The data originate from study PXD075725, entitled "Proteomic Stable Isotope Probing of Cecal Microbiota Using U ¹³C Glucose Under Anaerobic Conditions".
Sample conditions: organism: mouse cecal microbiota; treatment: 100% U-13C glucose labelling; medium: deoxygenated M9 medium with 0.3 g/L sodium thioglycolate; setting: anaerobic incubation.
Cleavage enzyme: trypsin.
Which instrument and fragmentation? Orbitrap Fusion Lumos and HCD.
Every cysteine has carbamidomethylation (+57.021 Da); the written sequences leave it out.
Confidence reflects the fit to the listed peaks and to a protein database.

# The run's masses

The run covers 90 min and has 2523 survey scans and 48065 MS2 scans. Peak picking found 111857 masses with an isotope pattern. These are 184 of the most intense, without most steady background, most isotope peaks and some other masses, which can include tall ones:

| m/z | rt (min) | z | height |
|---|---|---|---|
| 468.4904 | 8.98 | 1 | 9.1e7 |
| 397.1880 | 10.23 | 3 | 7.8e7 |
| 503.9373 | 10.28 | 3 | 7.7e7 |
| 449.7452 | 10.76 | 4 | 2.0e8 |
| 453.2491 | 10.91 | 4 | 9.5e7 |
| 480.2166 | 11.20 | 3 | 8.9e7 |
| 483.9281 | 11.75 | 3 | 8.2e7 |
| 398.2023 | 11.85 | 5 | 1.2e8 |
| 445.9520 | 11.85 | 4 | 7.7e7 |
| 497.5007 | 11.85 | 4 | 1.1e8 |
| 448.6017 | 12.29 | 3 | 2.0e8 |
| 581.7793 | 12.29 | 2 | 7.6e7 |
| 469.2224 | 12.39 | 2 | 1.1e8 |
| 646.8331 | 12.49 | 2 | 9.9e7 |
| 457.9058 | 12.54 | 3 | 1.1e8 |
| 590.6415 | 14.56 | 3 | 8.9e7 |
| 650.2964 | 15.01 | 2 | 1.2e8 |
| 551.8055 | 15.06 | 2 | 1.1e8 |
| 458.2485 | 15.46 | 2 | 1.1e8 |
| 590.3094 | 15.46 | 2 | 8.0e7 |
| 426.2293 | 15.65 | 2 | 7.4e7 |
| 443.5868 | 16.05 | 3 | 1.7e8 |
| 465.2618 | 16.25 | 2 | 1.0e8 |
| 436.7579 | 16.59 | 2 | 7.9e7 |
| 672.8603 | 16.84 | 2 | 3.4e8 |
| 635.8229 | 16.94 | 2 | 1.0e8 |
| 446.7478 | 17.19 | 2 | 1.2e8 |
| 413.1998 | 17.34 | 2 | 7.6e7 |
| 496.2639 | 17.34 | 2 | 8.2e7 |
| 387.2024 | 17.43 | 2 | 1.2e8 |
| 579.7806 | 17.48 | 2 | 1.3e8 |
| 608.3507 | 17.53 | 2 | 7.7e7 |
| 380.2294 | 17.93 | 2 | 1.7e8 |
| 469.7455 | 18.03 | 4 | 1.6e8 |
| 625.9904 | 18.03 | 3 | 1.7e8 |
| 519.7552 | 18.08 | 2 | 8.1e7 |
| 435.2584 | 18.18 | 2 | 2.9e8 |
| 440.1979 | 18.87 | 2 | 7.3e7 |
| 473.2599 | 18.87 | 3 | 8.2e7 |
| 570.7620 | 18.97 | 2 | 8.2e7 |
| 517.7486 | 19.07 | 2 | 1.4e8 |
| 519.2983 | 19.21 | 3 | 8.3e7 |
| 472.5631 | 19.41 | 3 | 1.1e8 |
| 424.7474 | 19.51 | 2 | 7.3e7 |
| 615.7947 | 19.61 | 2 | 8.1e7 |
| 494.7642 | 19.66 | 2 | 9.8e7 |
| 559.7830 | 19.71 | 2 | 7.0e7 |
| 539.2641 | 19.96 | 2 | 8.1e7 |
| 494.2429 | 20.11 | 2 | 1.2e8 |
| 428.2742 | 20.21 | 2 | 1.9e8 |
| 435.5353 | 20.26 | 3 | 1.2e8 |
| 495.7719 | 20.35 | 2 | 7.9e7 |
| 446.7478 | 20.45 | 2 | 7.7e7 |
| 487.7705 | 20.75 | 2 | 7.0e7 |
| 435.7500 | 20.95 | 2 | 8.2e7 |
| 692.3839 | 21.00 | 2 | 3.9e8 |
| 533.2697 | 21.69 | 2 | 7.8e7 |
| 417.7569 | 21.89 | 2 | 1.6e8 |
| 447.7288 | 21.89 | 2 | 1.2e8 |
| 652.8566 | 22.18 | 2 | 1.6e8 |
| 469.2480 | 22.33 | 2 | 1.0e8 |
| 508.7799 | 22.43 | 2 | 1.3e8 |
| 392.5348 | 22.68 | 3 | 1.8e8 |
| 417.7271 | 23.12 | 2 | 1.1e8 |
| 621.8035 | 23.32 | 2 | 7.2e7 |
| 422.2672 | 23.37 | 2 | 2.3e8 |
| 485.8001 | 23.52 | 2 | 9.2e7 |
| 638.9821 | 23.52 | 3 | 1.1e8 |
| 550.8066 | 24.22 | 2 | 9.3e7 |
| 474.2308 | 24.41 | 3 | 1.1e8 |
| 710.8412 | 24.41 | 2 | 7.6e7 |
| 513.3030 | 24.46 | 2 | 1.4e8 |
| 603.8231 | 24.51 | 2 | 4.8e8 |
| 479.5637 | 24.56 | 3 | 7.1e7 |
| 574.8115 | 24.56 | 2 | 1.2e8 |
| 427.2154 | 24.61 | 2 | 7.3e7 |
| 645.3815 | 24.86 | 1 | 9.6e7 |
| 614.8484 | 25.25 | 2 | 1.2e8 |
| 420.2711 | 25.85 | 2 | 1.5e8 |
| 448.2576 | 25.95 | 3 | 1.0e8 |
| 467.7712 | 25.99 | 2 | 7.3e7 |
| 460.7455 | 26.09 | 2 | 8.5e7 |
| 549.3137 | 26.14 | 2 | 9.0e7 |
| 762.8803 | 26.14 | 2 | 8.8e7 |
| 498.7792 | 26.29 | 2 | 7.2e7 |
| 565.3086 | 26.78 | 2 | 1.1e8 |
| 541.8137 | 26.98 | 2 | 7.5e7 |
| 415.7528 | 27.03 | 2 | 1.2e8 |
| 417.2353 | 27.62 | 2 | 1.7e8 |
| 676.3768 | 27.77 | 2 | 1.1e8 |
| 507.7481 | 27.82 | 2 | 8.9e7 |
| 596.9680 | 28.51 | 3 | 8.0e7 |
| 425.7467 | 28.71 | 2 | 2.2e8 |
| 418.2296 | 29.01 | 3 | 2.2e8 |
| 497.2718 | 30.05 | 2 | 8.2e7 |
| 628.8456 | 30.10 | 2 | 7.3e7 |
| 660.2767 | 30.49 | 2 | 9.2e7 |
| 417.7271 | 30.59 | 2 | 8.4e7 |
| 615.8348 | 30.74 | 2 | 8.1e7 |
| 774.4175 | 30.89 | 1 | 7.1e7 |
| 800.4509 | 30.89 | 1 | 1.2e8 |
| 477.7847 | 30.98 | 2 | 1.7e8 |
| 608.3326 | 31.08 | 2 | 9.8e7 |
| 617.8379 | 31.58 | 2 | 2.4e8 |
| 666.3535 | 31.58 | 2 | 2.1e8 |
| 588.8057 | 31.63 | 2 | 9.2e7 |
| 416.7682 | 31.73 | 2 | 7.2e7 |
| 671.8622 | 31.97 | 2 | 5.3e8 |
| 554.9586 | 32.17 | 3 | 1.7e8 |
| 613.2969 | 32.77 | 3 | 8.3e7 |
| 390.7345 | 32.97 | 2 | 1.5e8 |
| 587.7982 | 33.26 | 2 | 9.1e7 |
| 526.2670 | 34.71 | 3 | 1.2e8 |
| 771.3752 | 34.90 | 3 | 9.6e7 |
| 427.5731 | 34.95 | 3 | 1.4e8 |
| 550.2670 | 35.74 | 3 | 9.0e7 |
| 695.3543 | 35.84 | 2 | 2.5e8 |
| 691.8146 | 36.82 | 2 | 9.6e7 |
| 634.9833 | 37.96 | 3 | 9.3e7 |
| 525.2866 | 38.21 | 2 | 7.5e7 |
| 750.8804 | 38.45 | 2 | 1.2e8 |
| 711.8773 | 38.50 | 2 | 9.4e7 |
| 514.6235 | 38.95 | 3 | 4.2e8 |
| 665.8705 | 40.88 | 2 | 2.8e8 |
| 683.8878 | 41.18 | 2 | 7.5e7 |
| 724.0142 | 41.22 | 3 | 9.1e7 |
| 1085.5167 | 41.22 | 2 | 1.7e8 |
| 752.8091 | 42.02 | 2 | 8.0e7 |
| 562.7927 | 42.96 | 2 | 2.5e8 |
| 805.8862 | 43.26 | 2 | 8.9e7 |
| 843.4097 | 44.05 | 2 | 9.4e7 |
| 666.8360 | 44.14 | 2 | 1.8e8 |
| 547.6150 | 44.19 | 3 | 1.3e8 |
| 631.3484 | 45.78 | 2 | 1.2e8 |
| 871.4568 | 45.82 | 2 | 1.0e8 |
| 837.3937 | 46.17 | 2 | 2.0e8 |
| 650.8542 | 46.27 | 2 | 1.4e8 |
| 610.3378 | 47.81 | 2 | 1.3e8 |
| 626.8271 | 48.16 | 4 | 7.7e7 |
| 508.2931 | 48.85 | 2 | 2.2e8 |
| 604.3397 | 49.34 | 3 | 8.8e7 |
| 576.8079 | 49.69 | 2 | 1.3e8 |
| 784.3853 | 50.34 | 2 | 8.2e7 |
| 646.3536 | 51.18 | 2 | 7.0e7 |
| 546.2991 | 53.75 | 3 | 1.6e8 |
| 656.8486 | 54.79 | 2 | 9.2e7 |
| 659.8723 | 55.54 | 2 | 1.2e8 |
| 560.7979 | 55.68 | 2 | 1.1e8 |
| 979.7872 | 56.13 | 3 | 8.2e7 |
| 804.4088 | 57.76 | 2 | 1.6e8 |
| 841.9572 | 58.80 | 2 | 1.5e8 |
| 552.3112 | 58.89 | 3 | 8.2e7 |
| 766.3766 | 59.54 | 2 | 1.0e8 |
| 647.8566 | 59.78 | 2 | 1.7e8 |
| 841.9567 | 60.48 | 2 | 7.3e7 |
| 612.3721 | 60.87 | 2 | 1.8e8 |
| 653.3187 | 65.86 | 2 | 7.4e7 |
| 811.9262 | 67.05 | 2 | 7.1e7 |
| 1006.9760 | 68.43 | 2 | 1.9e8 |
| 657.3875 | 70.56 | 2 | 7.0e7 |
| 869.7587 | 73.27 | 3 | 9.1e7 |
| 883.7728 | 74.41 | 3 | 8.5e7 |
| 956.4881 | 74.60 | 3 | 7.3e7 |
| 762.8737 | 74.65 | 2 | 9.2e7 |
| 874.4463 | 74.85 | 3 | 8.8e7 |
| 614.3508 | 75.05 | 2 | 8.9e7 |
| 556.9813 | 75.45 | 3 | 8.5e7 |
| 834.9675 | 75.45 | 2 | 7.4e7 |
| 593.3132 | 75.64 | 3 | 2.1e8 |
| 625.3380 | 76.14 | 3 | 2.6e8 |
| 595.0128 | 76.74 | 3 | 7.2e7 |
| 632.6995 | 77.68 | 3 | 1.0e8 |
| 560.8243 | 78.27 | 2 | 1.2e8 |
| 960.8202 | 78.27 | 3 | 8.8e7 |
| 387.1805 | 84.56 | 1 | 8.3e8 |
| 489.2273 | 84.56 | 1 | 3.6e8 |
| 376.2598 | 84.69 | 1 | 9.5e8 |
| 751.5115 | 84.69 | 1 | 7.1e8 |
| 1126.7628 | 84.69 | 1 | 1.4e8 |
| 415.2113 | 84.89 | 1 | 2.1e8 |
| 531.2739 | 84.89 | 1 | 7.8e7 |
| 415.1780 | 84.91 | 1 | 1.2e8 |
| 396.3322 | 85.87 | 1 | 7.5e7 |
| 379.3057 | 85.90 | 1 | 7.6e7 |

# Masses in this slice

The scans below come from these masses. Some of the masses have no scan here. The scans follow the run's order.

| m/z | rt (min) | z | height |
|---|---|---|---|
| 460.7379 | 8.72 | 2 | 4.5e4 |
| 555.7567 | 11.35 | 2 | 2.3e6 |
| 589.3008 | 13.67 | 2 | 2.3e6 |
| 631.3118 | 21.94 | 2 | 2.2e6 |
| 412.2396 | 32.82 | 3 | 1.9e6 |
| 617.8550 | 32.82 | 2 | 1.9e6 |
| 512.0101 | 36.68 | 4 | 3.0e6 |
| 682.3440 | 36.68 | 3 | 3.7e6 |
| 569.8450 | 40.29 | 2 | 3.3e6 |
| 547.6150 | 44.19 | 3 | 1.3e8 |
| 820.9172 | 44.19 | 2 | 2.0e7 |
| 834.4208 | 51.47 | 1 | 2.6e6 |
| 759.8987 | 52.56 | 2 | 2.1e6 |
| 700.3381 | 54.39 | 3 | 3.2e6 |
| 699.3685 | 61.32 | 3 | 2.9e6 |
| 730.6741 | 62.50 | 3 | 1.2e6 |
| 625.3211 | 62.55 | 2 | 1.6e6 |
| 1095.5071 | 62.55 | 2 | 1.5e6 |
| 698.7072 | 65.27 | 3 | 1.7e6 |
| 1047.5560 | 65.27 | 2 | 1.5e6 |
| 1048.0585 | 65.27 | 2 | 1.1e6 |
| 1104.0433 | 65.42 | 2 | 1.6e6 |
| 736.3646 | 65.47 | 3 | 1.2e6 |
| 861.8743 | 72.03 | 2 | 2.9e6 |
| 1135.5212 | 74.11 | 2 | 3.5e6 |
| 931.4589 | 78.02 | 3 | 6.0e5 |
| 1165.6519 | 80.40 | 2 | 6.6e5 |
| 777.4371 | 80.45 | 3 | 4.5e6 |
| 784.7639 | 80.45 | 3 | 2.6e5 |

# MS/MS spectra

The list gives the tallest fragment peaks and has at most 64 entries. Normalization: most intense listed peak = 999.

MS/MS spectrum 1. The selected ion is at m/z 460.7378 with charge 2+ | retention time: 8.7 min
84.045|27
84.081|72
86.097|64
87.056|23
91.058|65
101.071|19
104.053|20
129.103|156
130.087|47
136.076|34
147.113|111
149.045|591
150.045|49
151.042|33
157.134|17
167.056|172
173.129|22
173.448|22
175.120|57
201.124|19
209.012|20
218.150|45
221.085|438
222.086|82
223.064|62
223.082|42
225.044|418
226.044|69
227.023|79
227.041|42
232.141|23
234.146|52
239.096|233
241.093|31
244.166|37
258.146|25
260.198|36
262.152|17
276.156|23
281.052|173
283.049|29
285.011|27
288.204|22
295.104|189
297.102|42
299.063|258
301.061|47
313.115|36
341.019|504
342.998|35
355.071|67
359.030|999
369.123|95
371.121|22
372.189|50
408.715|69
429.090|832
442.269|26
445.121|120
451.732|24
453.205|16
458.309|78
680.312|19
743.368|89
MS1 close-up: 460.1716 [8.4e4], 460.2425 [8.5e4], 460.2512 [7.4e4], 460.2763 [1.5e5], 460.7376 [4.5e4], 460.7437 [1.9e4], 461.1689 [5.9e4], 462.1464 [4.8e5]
Sequences that fit: unassigned

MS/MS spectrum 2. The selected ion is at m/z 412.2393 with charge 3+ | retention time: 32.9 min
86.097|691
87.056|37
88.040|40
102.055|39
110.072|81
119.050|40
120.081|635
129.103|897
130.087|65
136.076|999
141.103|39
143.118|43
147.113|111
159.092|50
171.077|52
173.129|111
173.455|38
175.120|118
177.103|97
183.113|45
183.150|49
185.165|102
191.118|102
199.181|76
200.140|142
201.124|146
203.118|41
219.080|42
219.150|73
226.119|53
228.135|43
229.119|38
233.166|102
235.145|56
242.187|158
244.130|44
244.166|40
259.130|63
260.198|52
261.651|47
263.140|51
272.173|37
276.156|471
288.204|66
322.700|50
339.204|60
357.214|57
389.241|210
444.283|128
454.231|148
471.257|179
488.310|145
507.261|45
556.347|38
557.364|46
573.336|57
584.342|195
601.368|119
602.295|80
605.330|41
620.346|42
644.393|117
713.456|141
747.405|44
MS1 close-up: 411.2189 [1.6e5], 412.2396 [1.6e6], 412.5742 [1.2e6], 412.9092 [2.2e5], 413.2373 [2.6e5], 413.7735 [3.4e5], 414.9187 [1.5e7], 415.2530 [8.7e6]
Sequences that fit:
* NLKDIYVIKE (0.90)
Assigned peaks: 86.097: immonium L/I, 87.056: a1, 88.040: immonium D, 102.055: immonium E, 136.076: immonium Y, 200.140: a2, 201.124: int. DI-CO, 228.135: b2, 229.119: int. DI, 235.145: int. YV-CO, 242.187: int. LK, 244.130: int. KD, 259.130: y2-NH3, 263.140: int. YV, 276.156: y2, 339.204: b3-NH3, 357.214: int. LKD, 389.241: y3, 454.231: b4-NH3, 471.257: b4, 488.310: y4, 556.347: a5, 584.342: b5, 747.405: b6

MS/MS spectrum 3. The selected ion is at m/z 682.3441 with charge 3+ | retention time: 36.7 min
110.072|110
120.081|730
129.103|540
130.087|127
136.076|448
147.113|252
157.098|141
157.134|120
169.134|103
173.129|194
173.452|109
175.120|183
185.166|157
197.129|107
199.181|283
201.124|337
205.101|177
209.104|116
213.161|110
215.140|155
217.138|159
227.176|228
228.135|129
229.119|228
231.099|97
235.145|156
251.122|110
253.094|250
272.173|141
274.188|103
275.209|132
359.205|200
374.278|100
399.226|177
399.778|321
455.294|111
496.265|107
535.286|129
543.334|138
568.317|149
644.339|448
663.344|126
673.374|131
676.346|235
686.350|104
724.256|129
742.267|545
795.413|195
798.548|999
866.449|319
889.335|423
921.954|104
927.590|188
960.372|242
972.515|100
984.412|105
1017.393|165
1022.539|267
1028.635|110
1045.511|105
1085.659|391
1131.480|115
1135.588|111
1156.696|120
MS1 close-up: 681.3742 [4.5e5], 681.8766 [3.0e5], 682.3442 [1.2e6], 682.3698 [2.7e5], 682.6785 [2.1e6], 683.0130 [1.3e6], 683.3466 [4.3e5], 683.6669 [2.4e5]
Sequences that fit:
* DHDGTSEFAGTEPLTIVKK (0.99)
Assigned peaks: 110.072: immonium H, 120.081: immonium F, 129.103: y1-H2O, 130.087: y1-NH3, 147.113: y1, 185.166: int. IV-CO, 197.129: int. LT-H2O, 213.161: int. IV, 215.140: int. LT, 231.099: int. TE, 253.094: b2, 275.209: y2, 374.278: y3, 399.778: y7++, 455.294: y8-H2O++, 543.334: y10++, 676.346: precursor-H2O+++, 724.256: b7-H2O, 742.267: b7, 798.548: y7, 889.335: b8, 927.590: y8, 960.372: b9, 1017.393: b10, 1028.635: y9, 1085.659: y10, 1156.696: y11

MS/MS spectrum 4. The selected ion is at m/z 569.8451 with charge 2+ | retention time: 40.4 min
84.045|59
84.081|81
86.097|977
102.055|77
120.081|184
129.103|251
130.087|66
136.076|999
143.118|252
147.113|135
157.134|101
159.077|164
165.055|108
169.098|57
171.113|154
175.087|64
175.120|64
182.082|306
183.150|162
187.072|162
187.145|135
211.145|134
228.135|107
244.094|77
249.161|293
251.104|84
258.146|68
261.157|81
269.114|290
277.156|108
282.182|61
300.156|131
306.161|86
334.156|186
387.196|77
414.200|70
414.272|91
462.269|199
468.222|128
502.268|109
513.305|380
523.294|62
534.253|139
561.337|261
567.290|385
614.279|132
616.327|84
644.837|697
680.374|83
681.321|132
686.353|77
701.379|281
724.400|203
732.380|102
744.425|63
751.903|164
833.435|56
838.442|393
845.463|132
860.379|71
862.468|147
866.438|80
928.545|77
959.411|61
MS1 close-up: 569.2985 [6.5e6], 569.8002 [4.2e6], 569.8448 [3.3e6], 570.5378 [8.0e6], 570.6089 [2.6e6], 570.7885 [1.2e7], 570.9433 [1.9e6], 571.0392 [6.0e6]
Sequences that fit:
* IPAIQEIVQK (0.75)
Assigned peaks: 84.045: immonium E-H2O, 84.081: immonium K-NH3, 86.097: immonium L/I, 102.055: immonium E, 129.103: y1-H2O, 130.087: y1-NH3, 147.113: y1, 183.150: a2, 211.145: b2, 258.146: y2-NH3, 282.182: b3, 513.305: y9++, 561.337: precursor-NH3++, 744.425: y6, 928.545: y8

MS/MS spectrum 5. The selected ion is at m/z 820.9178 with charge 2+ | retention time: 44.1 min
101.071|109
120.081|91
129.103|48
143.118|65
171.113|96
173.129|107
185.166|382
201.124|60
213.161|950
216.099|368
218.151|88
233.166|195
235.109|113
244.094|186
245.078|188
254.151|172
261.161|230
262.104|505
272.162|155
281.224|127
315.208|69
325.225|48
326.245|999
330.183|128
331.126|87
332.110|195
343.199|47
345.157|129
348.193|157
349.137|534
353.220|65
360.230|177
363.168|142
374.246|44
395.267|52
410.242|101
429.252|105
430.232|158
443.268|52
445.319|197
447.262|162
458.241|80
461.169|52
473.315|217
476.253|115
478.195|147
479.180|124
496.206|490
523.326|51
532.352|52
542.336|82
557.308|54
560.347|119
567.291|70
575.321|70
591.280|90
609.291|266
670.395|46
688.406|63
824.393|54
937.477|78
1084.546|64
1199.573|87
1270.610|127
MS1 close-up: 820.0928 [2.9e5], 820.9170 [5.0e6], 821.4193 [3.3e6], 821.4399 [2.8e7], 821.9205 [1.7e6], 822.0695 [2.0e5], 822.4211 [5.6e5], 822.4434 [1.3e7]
Sequences that fit:
* VATVADFLQEHPDAK (0.90)
Assigned peaks: 101.071: immonium Q, 120.081: immonium F, 129.103: y1-H2O, 143.118: a2, 171.113: b2, 201.124: y2-NH3, 218.151: y2, 254.151: b3-H2O, 272.162: b3, 353.220: b4-H2O, 430.232: y4, 567.291: y5, 591.280: y10-H2O++, 824.393: y7, 937.477: y8, 1084.546: y9, 1199.573: y10, 1270.610: y11

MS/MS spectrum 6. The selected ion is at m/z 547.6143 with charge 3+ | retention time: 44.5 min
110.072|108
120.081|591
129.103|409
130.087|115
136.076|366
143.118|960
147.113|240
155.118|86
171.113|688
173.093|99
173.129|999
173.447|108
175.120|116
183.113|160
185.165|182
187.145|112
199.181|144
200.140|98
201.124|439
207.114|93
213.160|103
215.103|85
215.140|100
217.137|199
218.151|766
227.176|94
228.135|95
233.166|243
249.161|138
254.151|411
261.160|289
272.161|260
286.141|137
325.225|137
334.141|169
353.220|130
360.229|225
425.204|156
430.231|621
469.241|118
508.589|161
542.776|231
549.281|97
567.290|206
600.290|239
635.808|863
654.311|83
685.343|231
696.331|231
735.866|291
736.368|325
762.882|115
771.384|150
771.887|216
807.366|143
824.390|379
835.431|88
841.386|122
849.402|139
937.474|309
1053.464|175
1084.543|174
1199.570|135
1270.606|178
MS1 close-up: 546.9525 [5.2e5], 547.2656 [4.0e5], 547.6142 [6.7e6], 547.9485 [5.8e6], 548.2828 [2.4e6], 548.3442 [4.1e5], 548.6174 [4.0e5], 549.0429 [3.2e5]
Same neutral mass as scan 5, in a different charge state and at about the same time. Shared peaks include scan 5's y2, y4, y5, y7, y8, y9, y10 and y11.
Sequences that fit:
* VATVADFLQEHPDAK (0.99)
Assigned peaks: 110.072: immonium H, 120.081: immonium F, 129.103: y1-H2O, 130.087: y1-NH3, 143.118: a2, 147.113: y1, 171.113: b2, 173.093: int. AT, 200.140: y2-H2O, 201.124: y2-NH3, 218.151: y2, 233.166: int. FL-CO, 254.151: b3-H2O, 261.160: int. FL, 272.161: b3, 286.141: int. VAD, 334.141: int. ADF, 353.220: b4-H2O, 430.231: y4, 469.241: y8++, 542.776: y9++, 549.281: y5-H2O, 567.290: y5, 600.290: y10++, 635.808: y11++, 685.343: y12++, 696.331: y6, 735.866: y13++, 736.368: y13++ iso1, 771.384: y14++, 771.887: y14++ iso1, 807.366: y7-NH3, 824.390: y7, 937.474: y8, 1084.543: y9, 1199.570: y10, 1270.606: y11

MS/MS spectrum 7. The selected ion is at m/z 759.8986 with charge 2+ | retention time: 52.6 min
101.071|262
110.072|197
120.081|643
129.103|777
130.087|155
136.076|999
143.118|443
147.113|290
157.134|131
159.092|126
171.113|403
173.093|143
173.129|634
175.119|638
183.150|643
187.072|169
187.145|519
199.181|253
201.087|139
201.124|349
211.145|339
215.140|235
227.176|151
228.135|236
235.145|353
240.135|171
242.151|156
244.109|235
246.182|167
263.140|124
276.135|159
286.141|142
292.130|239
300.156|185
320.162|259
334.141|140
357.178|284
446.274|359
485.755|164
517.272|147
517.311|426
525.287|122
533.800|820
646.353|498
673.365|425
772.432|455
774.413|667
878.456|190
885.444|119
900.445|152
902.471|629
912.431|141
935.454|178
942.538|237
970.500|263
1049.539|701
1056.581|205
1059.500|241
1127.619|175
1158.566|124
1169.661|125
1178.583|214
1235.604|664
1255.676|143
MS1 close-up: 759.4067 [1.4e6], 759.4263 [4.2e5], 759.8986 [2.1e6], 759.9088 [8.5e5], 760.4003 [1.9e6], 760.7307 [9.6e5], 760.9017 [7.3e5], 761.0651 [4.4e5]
Sequences that fit:
* IGIGEFQQEAGTLR (0.99)
Assigned peaks: 101.071: immonium Q, 120.081: immonium F, 143.118: a2, 171.113: b2, 175.119: y1, 228.135: int. GIG, 300.156: int. IGE, 334.141: int. GEF, 357.178: int. GIGE, 446.274: y4, 517.311: y5, 646.353: y6, 774.413: y7, 885.444: y8-NH3, 902.471: y8, 1049.539: y9, 1178.583: y10, 1235.604: y11

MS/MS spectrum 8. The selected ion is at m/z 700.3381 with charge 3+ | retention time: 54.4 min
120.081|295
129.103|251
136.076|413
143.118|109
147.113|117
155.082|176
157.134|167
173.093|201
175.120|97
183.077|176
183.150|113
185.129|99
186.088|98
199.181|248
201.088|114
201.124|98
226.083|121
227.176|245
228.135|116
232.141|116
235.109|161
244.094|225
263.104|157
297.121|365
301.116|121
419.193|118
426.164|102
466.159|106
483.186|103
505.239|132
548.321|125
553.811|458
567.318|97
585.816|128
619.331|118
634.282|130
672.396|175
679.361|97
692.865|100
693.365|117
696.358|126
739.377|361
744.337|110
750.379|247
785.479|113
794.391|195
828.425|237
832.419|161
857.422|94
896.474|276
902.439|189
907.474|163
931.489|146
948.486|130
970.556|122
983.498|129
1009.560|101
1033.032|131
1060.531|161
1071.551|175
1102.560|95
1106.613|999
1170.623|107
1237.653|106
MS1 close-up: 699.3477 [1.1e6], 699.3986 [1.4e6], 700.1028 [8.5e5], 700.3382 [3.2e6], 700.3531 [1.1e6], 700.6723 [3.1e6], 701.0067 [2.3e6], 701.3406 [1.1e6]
Sequences that fit:
* EANEGVDFMPLTVEYKEK (0.99)
Assigned peaks: 120.081: immonium F, 129.103: y1-H2O, 136.076: immonium Y, 147.113: y1, 173.093: a2, 183.077: b2-H2O, 186.088: int. AN, 201.088: b2, 201.124: int. TV, 226.083: int. NE-H2O, 235.109: int. DF-CO, 244.094: int. NE, 263.104: int. DF, 297.121: b3-H2O, 301.116: int. NEG, 419.193: int. GVDF, 426.164: b4-H2O, 483.186: b5-H2O, 553.811: y9++, 567.318: y4, 619.331: y10++, 692.865: y11++, 693.365: y11++ iso1, 696.358: y5, 750.379: y12++, 828.425: y14++, 896.474: y7, 1009.560: y8, 1106.613: y9, 1237.653: y10
Probable second peptide in the scan: ARPEIGDYPFTTIHPNVGVVETGDGR [z=4] - 175.120: y1, 232.141: y2, 505.239: y5, 634.282: y6, 739.377: b7, 832.419: y8, 902.439: b8

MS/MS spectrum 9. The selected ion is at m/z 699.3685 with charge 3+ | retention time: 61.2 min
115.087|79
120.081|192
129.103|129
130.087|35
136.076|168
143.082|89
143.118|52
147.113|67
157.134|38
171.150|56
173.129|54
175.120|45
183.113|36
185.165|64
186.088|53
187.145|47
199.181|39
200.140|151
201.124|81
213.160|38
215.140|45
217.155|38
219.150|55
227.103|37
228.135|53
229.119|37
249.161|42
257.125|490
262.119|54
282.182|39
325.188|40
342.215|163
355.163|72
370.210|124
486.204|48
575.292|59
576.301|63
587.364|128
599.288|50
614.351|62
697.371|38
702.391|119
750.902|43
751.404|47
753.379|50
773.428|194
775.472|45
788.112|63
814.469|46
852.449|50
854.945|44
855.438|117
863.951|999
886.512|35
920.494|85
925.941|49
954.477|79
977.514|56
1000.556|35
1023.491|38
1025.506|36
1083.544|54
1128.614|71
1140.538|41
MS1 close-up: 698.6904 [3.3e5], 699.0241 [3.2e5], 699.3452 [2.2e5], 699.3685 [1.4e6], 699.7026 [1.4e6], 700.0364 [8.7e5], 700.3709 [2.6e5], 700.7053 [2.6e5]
Sequences that fit:
* AANLPEQMIQNIAN(deam)GRLNK (0.98)
Assigned peaks: 115.087: a2, 129.103: y1-H2O, 130.087: y1-NH3, 143.082: b2, 147.113: y1, 186.088: int. AN, 200.140: int. NL-CO, 227.103: int. PE, 228.135: int. NL, 257.125: b3, 325.188: int. NLP, 342.215: a4, 355.163: int. PEQ, 370.210: b4, 486.204: int. PEQM, 587.364: y5, 599.288: int. PEQMI, 702.391: y6, 750.902: y13++, 751.404: y13++ iso1, 773.428: y7, 854.945: y15-H2O++, 855.438: y15-NH3++, 863.951: y15++, 886.512: y8, 920.494: y16++, 977.514: y17++, 1000.556: y9, 1128.614: y10

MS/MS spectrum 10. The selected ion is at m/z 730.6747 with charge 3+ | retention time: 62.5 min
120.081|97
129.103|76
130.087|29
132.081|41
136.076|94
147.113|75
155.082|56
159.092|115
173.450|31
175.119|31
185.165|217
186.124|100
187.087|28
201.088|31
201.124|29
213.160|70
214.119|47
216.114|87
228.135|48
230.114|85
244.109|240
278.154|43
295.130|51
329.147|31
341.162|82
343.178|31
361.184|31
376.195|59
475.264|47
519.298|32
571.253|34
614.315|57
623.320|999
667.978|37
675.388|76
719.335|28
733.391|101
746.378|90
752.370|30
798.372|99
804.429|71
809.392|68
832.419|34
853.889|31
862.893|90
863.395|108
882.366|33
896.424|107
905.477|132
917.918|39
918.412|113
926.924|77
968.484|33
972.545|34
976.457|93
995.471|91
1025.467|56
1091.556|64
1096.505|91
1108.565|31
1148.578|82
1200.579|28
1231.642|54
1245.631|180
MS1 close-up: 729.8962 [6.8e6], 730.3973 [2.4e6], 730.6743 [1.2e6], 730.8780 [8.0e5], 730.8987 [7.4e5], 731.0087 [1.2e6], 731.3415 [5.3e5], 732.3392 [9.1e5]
Sequences that fit:
* NVDFGEYGLVAESGNYVSNR (0.99)
Assigned peaks: 120.081: immonium F, 136.076: immonium Y, 175.119: y1, 186.124: a2, 214.119: b2, 329.147: b3, 376.195: y3, 475.264: y4, 752.370: y6, 809.392: y7, 882.366: b8, 896.424: y8, 1025.467: y9, 1096.505: y10
Probable second peptide in the scan: VIPGWTEGVQLMK [z=2] - 147.113: y1, 213.160: b2, 278.154: y2, 519.298: y4, 675.388: y6, 804.429: y7, 905.477: y8, 1091.556: y9, 1148.578: y10, 1245.631: y11

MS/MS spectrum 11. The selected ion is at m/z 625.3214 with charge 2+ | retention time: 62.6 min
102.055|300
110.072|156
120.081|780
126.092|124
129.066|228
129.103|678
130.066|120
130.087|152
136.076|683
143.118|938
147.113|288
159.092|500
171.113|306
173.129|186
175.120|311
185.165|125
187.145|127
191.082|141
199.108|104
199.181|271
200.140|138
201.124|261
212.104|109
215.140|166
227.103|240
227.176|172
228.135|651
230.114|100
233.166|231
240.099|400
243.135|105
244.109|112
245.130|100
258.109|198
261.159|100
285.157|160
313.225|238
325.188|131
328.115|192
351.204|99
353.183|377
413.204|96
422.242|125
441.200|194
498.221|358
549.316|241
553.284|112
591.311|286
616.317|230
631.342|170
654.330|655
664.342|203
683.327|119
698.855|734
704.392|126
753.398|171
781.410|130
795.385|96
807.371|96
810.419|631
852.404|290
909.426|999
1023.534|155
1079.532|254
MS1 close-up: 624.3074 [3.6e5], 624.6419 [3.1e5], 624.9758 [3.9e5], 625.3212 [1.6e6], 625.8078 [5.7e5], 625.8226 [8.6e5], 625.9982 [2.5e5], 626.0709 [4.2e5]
Sequences that fit:
* GIGLGGMDGGLFR (0.99)
Assigned peaks: 120.081: immonium F, 143.118: a2, 171.113: b2, 175.120: y1, 200.140: a3, 228.135: b3, 285.157: int. GLGG, 549.316: y5, 616.317: precursor-H2O++, 664.342: y6, 683.327: b8-H2O, 795.385: y7, 852.404: y8, 909.426: y9, 1079.532: y11

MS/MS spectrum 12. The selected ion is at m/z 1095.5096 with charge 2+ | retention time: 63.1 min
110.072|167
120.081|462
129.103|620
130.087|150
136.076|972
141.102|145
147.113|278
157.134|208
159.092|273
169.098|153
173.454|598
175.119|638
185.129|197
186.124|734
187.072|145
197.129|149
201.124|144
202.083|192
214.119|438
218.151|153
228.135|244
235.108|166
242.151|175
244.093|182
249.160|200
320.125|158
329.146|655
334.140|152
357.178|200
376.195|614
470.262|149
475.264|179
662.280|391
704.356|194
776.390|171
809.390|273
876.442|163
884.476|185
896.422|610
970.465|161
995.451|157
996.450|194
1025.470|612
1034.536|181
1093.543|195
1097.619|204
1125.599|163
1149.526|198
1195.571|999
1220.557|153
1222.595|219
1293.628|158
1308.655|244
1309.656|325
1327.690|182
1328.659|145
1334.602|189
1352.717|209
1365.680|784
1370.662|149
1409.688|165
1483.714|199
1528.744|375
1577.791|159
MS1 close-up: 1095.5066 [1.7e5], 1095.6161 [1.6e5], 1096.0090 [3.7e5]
The same neutral mass as scan 10, at another charge. The peaks in common include scan 10's b2, b3, y1, y3, y4, y7, y8 and y9.
Sequences that fit:
* NVDFGEYGLVAESGNYVSNR (0.99)
Assigned peaks: 120.081: immonium F, 136.076: immonium Y, 175.119: y1, 186.124: a2, 187.072: int. GE, 202.083: int. SN, 214.119: b2, 320.125: int. DFG, 329.146: b3, 334.140: int. FGE, 376.195: y3, 475.264: y4, 662.280: b6, 809.390: y7, 896.422: y8, 995.451: b9, 996.450: b9 iso1, 1025.470: y9, 1195.571: y11, 1308.655: y12, 1309.656: y12 iso1, 1365.680: y13, 1528.744: y14

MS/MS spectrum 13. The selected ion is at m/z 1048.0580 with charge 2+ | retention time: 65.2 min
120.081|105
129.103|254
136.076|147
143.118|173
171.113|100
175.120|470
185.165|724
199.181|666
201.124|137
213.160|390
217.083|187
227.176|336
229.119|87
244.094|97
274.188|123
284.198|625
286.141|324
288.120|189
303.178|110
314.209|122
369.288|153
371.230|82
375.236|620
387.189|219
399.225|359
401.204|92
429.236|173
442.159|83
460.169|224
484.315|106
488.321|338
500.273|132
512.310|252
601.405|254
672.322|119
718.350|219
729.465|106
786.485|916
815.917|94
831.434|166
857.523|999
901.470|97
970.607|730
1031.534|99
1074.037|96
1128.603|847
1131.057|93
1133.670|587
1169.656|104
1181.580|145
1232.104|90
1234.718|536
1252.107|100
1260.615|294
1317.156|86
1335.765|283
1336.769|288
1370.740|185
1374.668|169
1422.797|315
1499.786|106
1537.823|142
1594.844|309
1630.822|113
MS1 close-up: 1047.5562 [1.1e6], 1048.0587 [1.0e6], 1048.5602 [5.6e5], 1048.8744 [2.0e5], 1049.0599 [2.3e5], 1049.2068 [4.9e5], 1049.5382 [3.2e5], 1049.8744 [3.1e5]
Sequences that fit:
* VITDAGDSTTYLAGQIITVR picked at isotope +1 (0.99)
Assigned peaks: 136.076: immonium Y, 175.120: y1, 185.165: a2, 199.181: int. II-CO, 201.124: int. TV, 213.160: b2, 217.083: int. TD, 227.176: int. II, 244.094: int. DAG, 274.188: y2, 288.120: int. TDA, 314.209: b3, 375.236: y3, 401.204: int. ITDA, 429.236: b4, 488.321: y4, 500.273: b5, 601.405: y5, 672.322: b7, 729.465: y6, 786.485: y7, 857.523: y8, 970.607: y9, 1133.670: y10, 1234.718: y11, 1335.765: y12, 1336.769: y12 iso1, 1422.797: y13, 1537.823: y14, 1594.844: y15

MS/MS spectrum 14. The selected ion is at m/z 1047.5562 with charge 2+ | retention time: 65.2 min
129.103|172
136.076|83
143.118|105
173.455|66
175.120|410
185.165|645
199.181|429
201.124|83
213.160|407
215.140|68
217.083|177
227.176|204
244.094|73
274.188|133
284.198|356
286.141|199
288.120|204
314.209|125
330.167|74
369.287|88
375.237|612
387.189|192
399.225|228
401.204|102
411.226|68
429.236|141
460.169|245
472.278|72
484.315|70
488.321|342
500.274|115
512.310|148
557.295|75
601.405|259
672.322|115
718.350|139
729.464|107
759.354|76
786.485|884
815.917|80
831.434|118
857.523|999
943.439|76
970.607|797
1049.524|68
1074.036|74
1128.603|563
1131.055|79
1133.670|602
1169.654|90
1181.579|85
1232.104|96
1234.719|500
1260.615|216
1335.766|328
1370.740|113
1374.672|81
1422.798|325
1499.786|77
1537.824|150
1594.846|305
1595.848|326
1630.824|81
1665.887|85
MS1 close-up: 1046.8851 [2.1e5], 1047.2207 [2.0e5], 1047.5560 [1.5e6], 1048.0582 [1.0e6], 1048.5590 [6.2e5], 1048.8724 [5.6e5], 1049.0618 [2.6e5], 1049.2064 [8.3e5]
Sequences that fit:
* VITDAGDSTTYLAGQIITVR (0.99)
Assigned peaks: 136.076: immonium Y, 175.120: y1, 185.165: a2, 199.181: int. II-CO, 201.124: int. TV, 213.160: b2, 215.140: int. IT, 217.083: int. TD, 227.176: int. II, 244.094: int. DAG, 274.188: y2, 288.120: int. TDA, 314.209: b3, 330.167: int. ITD, 375.237: y3, 401.204: int. ITDA, 411.226: b4-H2O, 429.236: b4, 472.278: a5, 488.321: y4, 500.274: b5, 557.295: b6, 601.405: y5, 672.322: b7, 729.464: y6, 759.354: b8, 786.485: y7, 857.523: y8, 943.439: b10-H2O, 970.607: y9, 1133.670: y10, 1234.719: y11, 1335.766: y12, 1422.798: y13, 1537.824: y14, 1594.846: y15, 1595.848: y15 iso1, 1665.887: y16

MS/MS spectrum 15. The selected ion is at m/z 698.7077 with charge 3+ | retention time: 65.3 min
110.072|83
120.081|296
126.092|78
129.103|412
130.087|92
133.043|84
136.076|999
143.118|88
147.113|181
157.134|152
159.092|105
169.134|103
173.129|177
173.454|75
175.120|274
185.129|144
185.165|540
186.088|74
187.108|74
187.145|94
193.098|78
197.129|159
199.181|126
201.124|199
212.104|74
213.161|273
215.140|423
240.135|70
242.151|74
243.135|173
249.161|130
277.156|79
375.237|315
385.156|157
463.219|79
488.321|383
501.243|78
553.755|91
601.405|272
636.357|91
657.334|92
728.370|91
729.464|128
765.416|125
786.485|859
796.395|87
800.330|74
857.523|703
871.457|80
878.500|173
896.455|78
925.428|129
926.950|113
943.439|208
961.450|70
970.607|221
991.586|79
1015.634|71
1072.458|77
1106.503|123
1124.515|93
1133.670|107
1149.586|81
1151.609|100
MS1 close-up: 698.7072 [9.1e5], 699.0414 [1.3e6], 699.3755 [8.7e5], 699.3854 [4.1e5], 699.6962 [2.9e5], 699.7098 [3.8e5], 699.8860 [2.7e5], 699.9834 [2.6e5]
The same neutral mass as scan 14, at another charge and at about the same time. Shared peaks include that scan's y3, y4, y5, y6, y7, y8, y9 and y10.
Sequences that fit:
* VITDAGDSTTYLAGQIITVR (0.99)
Assigned peaks: 136.076: immonium Y, 157.134: int. LA-CO, 173.129: int. TV-CO, 175.120: y1, 185.129: int. LA, 185.165: a2, 186.088: int. GQ, 187.145: int. IT-CO, 197.129: int. IT-H2O, 201.124: int. TV, 213.161: b2, 215.140: int. IT, 242.151: int. QI, 249.161: int. YL-CO, 277.156: int. YL, 375.237: y3, 488.321: y4, 601.405: y5, 729.464: y6, 786.485: y7, 857.523: y8, 943.439: b10-H2O, 961.450: b10, 970.607: y9, 1106.503: b11-H2O, 1124.515: b11, 1133.670: y10

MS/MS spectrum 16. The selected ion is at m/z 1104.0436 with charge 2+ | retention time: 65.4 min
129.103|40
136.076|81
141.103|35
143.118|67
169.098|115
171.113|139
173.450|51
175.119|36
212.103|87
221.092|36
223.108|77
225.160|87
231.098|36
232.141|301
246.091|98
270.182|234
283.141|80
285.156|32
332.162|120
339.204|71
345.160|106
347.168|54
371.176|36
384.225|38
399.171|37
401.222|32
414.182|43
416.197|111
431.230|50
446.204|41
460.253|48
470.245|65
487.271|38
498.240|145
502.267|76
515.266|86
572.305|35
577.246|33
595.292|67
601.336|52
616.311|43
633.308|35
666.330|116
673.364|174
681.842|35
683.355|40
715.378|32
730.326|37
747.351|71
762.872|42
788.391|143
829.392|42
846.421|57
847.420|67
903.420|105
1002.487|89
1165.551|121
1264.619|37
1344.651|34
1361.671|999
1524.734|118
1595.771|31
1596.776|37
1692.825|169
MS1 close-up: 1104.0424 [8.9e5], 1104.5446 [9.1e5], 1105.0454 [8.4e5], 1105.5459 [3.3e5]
Sequences that fit:
* VAVMNPAYPVYVDDNVIDGR (0.99)
Assigned peaks: 136.076: immonium Y, 141.103: int. PA-CO, 143.118: a2, 169.098: int. PA, 171.113: b2, 175.119: y1, 212.103: int. NP, 232.141: y2, 246.091: int. MN, 270.182: b3, 283.141: int. NPA, 332.162: int. PAY, 345.160: int. VMN, 347.168: y3, 401.222: b4, 414.182: int. MNPA, 416.197: int. AVMN, 431.230: int. AYPV, 446.204: int. NPAY, 460.253: y4, 487.271: a5, 498.240: b5-NH3, 515.266: b5, 595.292: b6-NH3, 666.330: b7-NH3, 673.364: y6, 683.355: b7, 762.872: y13++, 788.391: y7, 829.392: b8-NH3, 846.421: b8, 903.420: y8, 1002.487: y9, 1165.551: y10, 1264.619: y11, 1344.651: y12-NH3, 1361.671: y12, 1524.734: y13, 1595.771: y14, 1596.776: y14 iso1, 1692.825: y15

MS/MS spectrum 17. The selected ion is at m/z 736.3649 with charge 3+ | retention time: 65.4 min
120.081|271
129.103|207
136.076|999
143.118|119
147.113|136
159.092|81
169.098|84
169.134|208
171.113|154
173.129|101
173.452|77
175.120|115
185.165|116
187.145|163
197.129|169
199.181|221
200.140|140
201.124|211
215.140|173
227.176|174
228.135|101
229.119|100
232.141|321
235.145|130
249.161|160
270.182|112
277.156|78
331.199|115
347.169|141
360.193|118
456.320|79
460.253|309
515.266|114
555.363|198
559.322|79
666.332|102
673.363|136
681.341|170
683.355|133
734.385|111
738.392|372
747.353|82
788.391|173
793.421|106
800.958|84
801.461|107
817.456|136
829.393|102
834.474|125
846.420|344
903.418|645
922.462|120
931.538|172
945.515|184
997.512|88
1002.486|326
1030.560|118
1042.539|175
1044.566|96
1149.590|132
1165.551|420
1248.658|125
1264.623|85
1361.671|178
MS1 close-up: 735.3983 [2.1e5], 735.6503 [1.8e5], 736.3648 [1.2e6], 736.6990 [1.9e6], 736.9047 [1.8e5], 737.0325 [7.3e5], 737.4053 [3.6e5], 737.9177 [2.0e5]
The same neutral mass as scan 16, at another charge and at about the same time. Recurring here: scan 16's y4, y6, y7, y8, y9, y10, y11 and y12.
Sequences that fit:
* VAVMNPAYPVYVDDNVIDGR (0.99)
Assigned peaks: 136.076: immonium Y, 143.118: a2, 169.098: int. PA, 169.134: int. PV-CO, 171.113: b2, 175.120: y1, 197.129: int. PV, 201.124: int. ID-CO, 229.119: int. ID, 232.141: y2, 270.182: b3, 347.169: y3, 360.193: int. YPV, 460.253: y4, 515.266: b5, 559.322: y5, 666.332: b7-NH3, 673.363: y6, 681.341: y12++, 683.355: b7, 788.391: y7, 829.393: b8-NH3, 846.420: b8, 903.418: y8, 1002.486: y9, 1042.539: b10, 1165.551: y10, 1264.623: y11, 1361.671: y12

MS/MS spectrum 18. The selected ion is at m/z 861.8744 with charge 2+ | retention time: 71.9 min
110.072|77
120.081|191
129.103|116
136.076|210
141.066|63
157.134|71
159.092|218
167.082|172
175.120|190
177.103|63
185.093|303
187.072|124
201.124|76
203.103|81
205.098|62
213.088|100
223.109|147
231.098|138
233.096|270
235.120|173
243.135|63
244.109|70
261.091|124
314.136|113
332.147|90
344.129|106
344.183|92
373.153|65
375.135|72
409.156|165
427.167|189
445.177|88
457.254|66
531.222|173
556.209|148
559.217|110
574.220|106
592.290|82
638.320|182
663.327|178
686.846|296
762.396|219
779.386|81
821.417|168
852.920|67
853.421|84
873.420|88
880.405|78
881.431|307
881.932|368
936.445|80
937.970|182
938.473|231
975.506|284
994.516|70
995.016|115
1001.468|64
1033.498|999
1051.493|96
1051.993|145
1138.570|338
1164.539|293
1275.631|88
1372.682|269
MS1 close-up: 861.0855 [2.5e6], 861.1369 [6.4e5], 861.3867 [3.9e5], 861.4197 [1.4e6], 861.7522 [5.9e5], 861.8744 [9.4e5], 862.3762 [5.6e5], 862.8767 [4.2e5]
Sequences that fit:
* ADEGWMPDFEQLER (0.90)
Assigned peaks: 120.081: immonium F, 159.092: immonium W, 175.120: y1, 187.072: b2, 344.129: int. MPD, 373.153: int. EGW, 531.222: a5, 559.217: b5, 821.417: y6, 936.445: y7, 1033.498: y8, 1164.539: y9
Probable second peptide in the scan: EMTTELLGFANPHYNVVAAQMSR [z=3] - 261.091: b2, 592.290: y5, 663.327: y6, 762.396: y7, 975.506: y9, 1138.570: y10, 1275.631: y11, 1372.682: y12

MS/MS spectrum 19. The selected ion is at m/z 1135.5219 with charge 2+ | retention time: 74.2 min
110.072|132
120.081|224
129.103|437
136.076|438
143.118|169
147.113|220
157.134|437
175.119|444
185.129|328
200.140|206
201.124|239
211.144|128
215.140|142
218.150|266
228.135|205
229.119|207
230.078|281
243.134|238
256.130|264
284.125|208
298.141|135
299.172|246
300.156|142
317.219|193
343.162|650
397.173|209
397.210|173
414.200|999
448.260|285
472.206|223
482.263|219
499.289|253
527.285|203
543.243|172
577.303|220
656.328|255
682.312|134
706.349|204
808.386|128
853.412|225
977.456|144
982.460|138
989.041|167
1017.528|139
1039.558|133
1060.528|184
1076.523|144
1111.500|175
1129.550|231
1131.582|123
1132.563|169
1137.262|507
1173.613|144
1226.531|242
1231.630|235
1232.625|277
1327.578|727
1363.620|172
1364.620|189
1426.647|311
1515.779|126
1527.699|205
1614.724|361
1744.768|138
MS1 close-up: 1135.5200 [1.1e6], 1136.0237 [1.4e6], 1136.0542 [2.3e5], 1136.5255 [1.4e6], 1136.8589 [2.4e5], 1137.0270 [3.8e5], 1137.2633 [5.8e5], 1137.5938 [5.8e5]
Sequences that fit:
* ALNDLESTVTDEEFEEMVAK (0.99)
Assigned peaks: 120.081: immonium F, 129.103: y1-H2O, 147.113: y1, 157.134: a2, 185.129: b2, 200.140: y2-H2O, 201.124: y2-NH3, 215.140: int. LE-CO, 218.150: y2, 228.135: int. LN, 229.119: int. DL, 230.078: int. ND, 243.134: int. LE, 299.172: b3, 317.219: y3, 343.162: int. LND, 397.173: b4-NH3, 414.200: b4, 448.260: y4, 472.206: int. NDLE, 499.289: a5, 527.285: b5, 577.303: y5, 656.328: b6, 706.349: y6, 853.412: y7, 982.460: y8, 1111.500: y9, 1226.531: y10, 1327.578: y11, 1426.647: y12, 1527.699: y13, 1614.724: y14

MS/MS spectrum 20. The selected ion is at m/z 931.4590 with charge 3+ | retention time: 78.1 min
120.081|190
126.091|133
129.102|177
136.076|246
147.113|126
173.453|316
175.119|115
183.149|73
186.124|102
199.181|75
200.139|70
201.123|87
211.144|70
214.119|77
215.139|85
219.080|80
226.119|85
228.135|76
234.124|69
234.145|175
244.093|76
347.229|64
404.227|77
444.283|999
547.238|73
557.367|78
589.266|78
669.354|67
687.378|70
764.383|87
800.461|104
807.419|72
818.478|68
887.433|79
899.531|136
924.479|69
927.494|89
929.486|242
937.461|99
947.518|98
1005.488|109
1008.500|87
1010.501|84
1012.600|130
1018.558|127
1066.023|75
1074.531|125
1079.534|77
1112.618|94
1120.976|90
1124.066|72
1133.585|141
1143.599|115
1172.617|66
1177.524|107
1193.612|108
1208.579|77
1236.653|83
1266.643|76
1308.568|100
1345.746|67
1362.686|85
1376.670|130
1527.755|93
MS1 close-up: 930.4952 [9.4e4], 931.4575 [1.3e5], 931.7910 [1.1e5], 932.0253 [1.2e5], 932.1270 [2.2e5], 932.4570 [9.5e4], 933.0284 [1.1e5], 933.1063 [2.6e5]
Sequences that fit:
* EIAELKMPDLN(deam)AASVEAAMSMIAGTAR picked at isotope +1 (0.55)
Assigned peaks: 175.119: y1, 215.139: a2, 404.227: y4, 937.461: y9, 1008.500: y10, 1079.534: y11, 1208.579: y12, 1376.670: y14-H2O

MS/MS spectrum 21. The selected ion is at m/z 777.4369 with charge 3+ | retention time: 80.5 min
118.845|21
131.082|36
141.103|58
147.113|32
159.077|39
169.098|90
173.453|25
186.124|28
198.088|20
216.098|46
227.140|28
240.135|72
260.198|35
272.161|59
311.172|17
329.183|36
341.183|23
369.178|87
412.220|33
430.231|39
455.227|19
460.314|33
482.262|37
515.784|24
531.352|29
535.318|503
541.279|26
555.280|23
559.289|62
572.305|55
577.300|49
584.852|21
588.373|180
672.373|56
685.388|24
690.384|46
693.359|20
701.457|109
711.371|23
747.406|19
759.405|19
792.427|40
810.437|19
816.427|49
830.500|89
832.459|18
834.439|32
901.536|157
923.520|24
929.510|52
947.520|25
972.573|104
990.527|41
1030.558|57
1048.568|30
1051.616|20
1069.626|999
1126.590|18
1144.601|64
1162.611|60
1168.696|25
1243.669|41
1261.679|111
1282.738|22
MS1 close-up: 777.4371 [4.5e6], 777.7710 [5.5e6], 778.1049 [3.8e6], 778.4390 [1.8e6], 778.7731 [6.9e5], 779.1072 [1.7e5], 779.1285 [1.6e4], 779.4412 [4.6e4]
Sequences that fit:
* SAIGTFLGSLTNVPAAELGATVLK (0.99)
Assigned peaks: 131.082: a2, 141.103: int. PA-CO, 147.113: y1, 159.077: b2, 169.098: int. PA, 198.088: int. TN-H2O, 216.098: int. TN, 240.135: int. PAA, 260.198: y2, 272.161: b3, 311.172: b4-H2O, 329.183: b4, 369.178: int. PAAE, 412.220: b5-H2O, 430.231: b5, 460.314: y4, 482.262: int. PAAEL, 531.352: y5, 535.318: y11++, 559.289: b6-H2O, 577.300: b6, 584.852: y12++, 588.373: y6, 672.373: b7-H2O, 690.384: b7, 701.457: y7, 747.406: b8, 816.427: b9-H2O, 830.500: y8, 834.439: b9, 901.536: y9, 929.510: b10-H2O, 947.520: b10, 972.573: y10, 1030.558: b11-H2O, 1048.568: b11, 1051.616: y11-H2O, 1069.626: y11, 1144.601: b12-H2O, 1162.611: b12, 1168.696: y12, 1243.669: b13-H2O, 1261.679: b13, 1282.738: y13

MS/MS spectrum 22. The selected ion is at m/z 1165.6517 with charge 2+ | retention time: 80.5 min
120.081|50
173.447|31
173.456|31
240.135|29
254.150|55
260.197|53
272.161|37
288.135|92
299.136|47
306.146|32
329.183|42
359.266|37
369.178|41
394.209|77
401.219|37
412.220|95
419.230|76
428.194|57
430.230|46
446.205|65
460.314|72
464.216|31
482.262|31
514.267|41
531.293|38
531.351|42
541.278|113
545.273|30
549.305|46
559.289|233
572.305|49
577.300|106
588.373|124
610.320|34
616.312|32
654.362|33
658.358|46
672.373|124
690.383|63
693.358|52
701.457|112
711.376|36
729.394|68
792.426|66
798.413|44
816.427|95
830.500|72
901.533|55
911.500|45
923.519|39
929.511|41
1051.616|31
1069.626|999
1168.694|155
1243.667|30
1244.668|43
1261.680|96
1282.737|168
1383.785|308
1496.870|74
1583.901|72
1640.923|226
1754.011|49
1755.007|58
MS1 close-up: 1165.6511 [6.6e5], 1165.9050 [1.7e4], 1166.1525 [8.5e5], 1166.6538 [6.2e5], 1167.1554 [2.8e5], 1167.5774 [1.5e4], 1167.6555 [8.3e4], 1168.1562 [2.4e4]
Same neutral mass as scan 21, at another charge and at about the same time. Recurring here: that scan's y5, y6, y7, y8, y9, y11, y12 and y13.
Sequences that fit:
* SAIGTFLGSLTNVPAAELGATVLK (0.99)
Assigned peaks: 120.081: immonium F, 240.135: int. PAA, 254.150: b3-H2O, 260.197: y2, 272.161: b3, 288.135: int. GTF-H2O, 306.146: int. GTF, 329.183: b4, 359.266: y3, 369.178: int. PAAE, 412.220: b5-H2O, 419.230: int. IGTF, 430.230: b5, 460.314: y4, 482.262: int. PAAEL, 531.351: y5, 549.305: a6, 559.289: b6-H2O, 577.300: b6, 588.373: y6, 672.373: b7-H2O, 690.383: b7, 701.457: y7, 729.394: b8-H2O, 816.427: b9-H2O, 830.500: y8, 901.533: y9, 929.511: b10-H2O, 1051.616: y11-H2O, 1069.626: y11, 1168.694: y12, 1243.667: b13-H2O, 1244.668: b13-H2O iso1, 1261.680: b13, 1282.737: y13, 1383.785: y14, 1496.870: y15, 1583.901: y16, 1640.923: y17, 1754.011: y18, 1755.007: y18 iso1

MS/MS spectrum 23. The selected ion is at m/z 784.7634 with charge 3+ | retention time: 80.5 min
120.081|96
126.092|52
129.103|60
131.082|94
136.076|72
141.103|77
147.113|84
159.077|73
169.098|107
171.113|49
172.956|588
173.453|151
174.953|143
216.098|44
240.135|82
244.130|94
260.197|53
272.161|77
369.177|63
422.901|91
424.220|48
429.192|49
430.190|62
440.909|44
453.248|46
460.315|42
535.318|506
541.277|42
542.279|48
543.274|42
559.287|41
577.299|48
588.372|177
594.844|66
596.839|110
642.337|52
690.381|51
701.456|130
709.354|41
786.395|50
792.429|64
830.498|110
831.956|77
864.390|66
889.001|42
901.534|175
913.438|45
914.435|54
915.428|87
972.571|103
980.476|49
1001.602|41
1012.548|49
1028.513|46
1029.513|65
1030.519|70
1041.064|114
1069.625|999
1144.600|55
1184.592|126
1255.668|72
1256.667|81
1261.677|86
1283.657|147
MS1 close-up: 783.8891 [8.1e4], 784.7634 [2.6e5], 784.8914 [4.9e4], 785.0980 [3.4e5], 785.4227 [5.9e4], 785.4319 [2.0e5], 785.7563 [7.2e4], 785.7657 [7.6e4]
Sequences that fit: unassigned

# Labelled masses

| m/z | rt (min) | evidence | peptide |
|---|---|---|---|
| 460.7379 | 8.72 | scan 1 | not assigned |
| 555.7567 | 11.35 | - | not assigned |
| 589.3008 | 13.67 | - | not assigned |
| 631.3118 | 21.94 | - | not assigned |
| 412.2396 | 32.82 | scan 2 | NLKDIYVIKE |
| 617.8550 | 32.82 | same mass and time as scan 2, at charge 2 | NLKDIYVIKE |
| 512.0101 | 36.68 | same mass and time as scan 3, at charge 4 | DHDGTSEFAGTEPLTIVKK |
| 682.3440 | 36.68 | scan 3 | DHDGTSEFAGTEPLTIVKK |
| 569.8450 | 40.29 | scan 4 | IPAIQEIVQK (uncertain) |
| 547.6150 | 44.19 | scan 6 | VATVADFLQEHPDAK |
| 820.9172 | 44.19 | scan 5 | VATVADFLQEHPDAK |
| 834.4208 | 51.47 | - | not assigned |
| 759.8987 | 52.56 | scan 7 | IGIGEFQQEAGTLR |
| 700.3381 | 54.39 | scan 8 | EANEGVDFMPLTVEYKEK |
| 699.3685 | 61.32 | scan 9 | AANLPEQMIQNIAN(deam)GRLNK |
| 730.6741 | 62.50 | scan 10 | NVDFGEYGLVAESGNYVSNR |
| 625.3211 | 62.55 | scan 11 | GIGLGGMDGGLFR |
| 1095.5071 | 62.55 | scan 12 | NVDFGEYGLVAESGNYVSNR |
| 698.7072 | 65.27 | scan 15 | VITDAGDSTTYLAGQIITVR |
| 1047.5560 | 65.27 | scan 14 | VITDAGDSTTYLAGQIITVR |
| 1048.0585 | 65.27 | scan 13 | VITDAGDSTTYLAGQIITVR picked at isotope +1 |
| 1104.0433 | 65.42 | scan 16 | VAVMNPAYPVYVDDNVIDGR |
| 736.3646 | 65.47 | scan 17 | VAVMNPAYPVYVDDNVIDGR |
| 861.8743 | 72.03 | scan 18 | ADEGWMPDFEQLER |
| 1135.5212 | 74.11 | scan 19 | ALNDLESTVTDEEFEEMVAK |
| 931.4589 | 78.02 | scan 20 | EIAELKMPDLN(deam)AASVEAAMSMIAGTAR picked at isotope +1 (uncertain) |
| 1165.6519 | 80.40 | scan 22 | SAIGTFLGSLTNVPAAELGATVLK |
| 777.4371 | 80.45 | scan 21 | SAIGTFLGSLTNVPAAELGATVLK |
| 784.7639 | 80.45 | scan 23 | not assigned |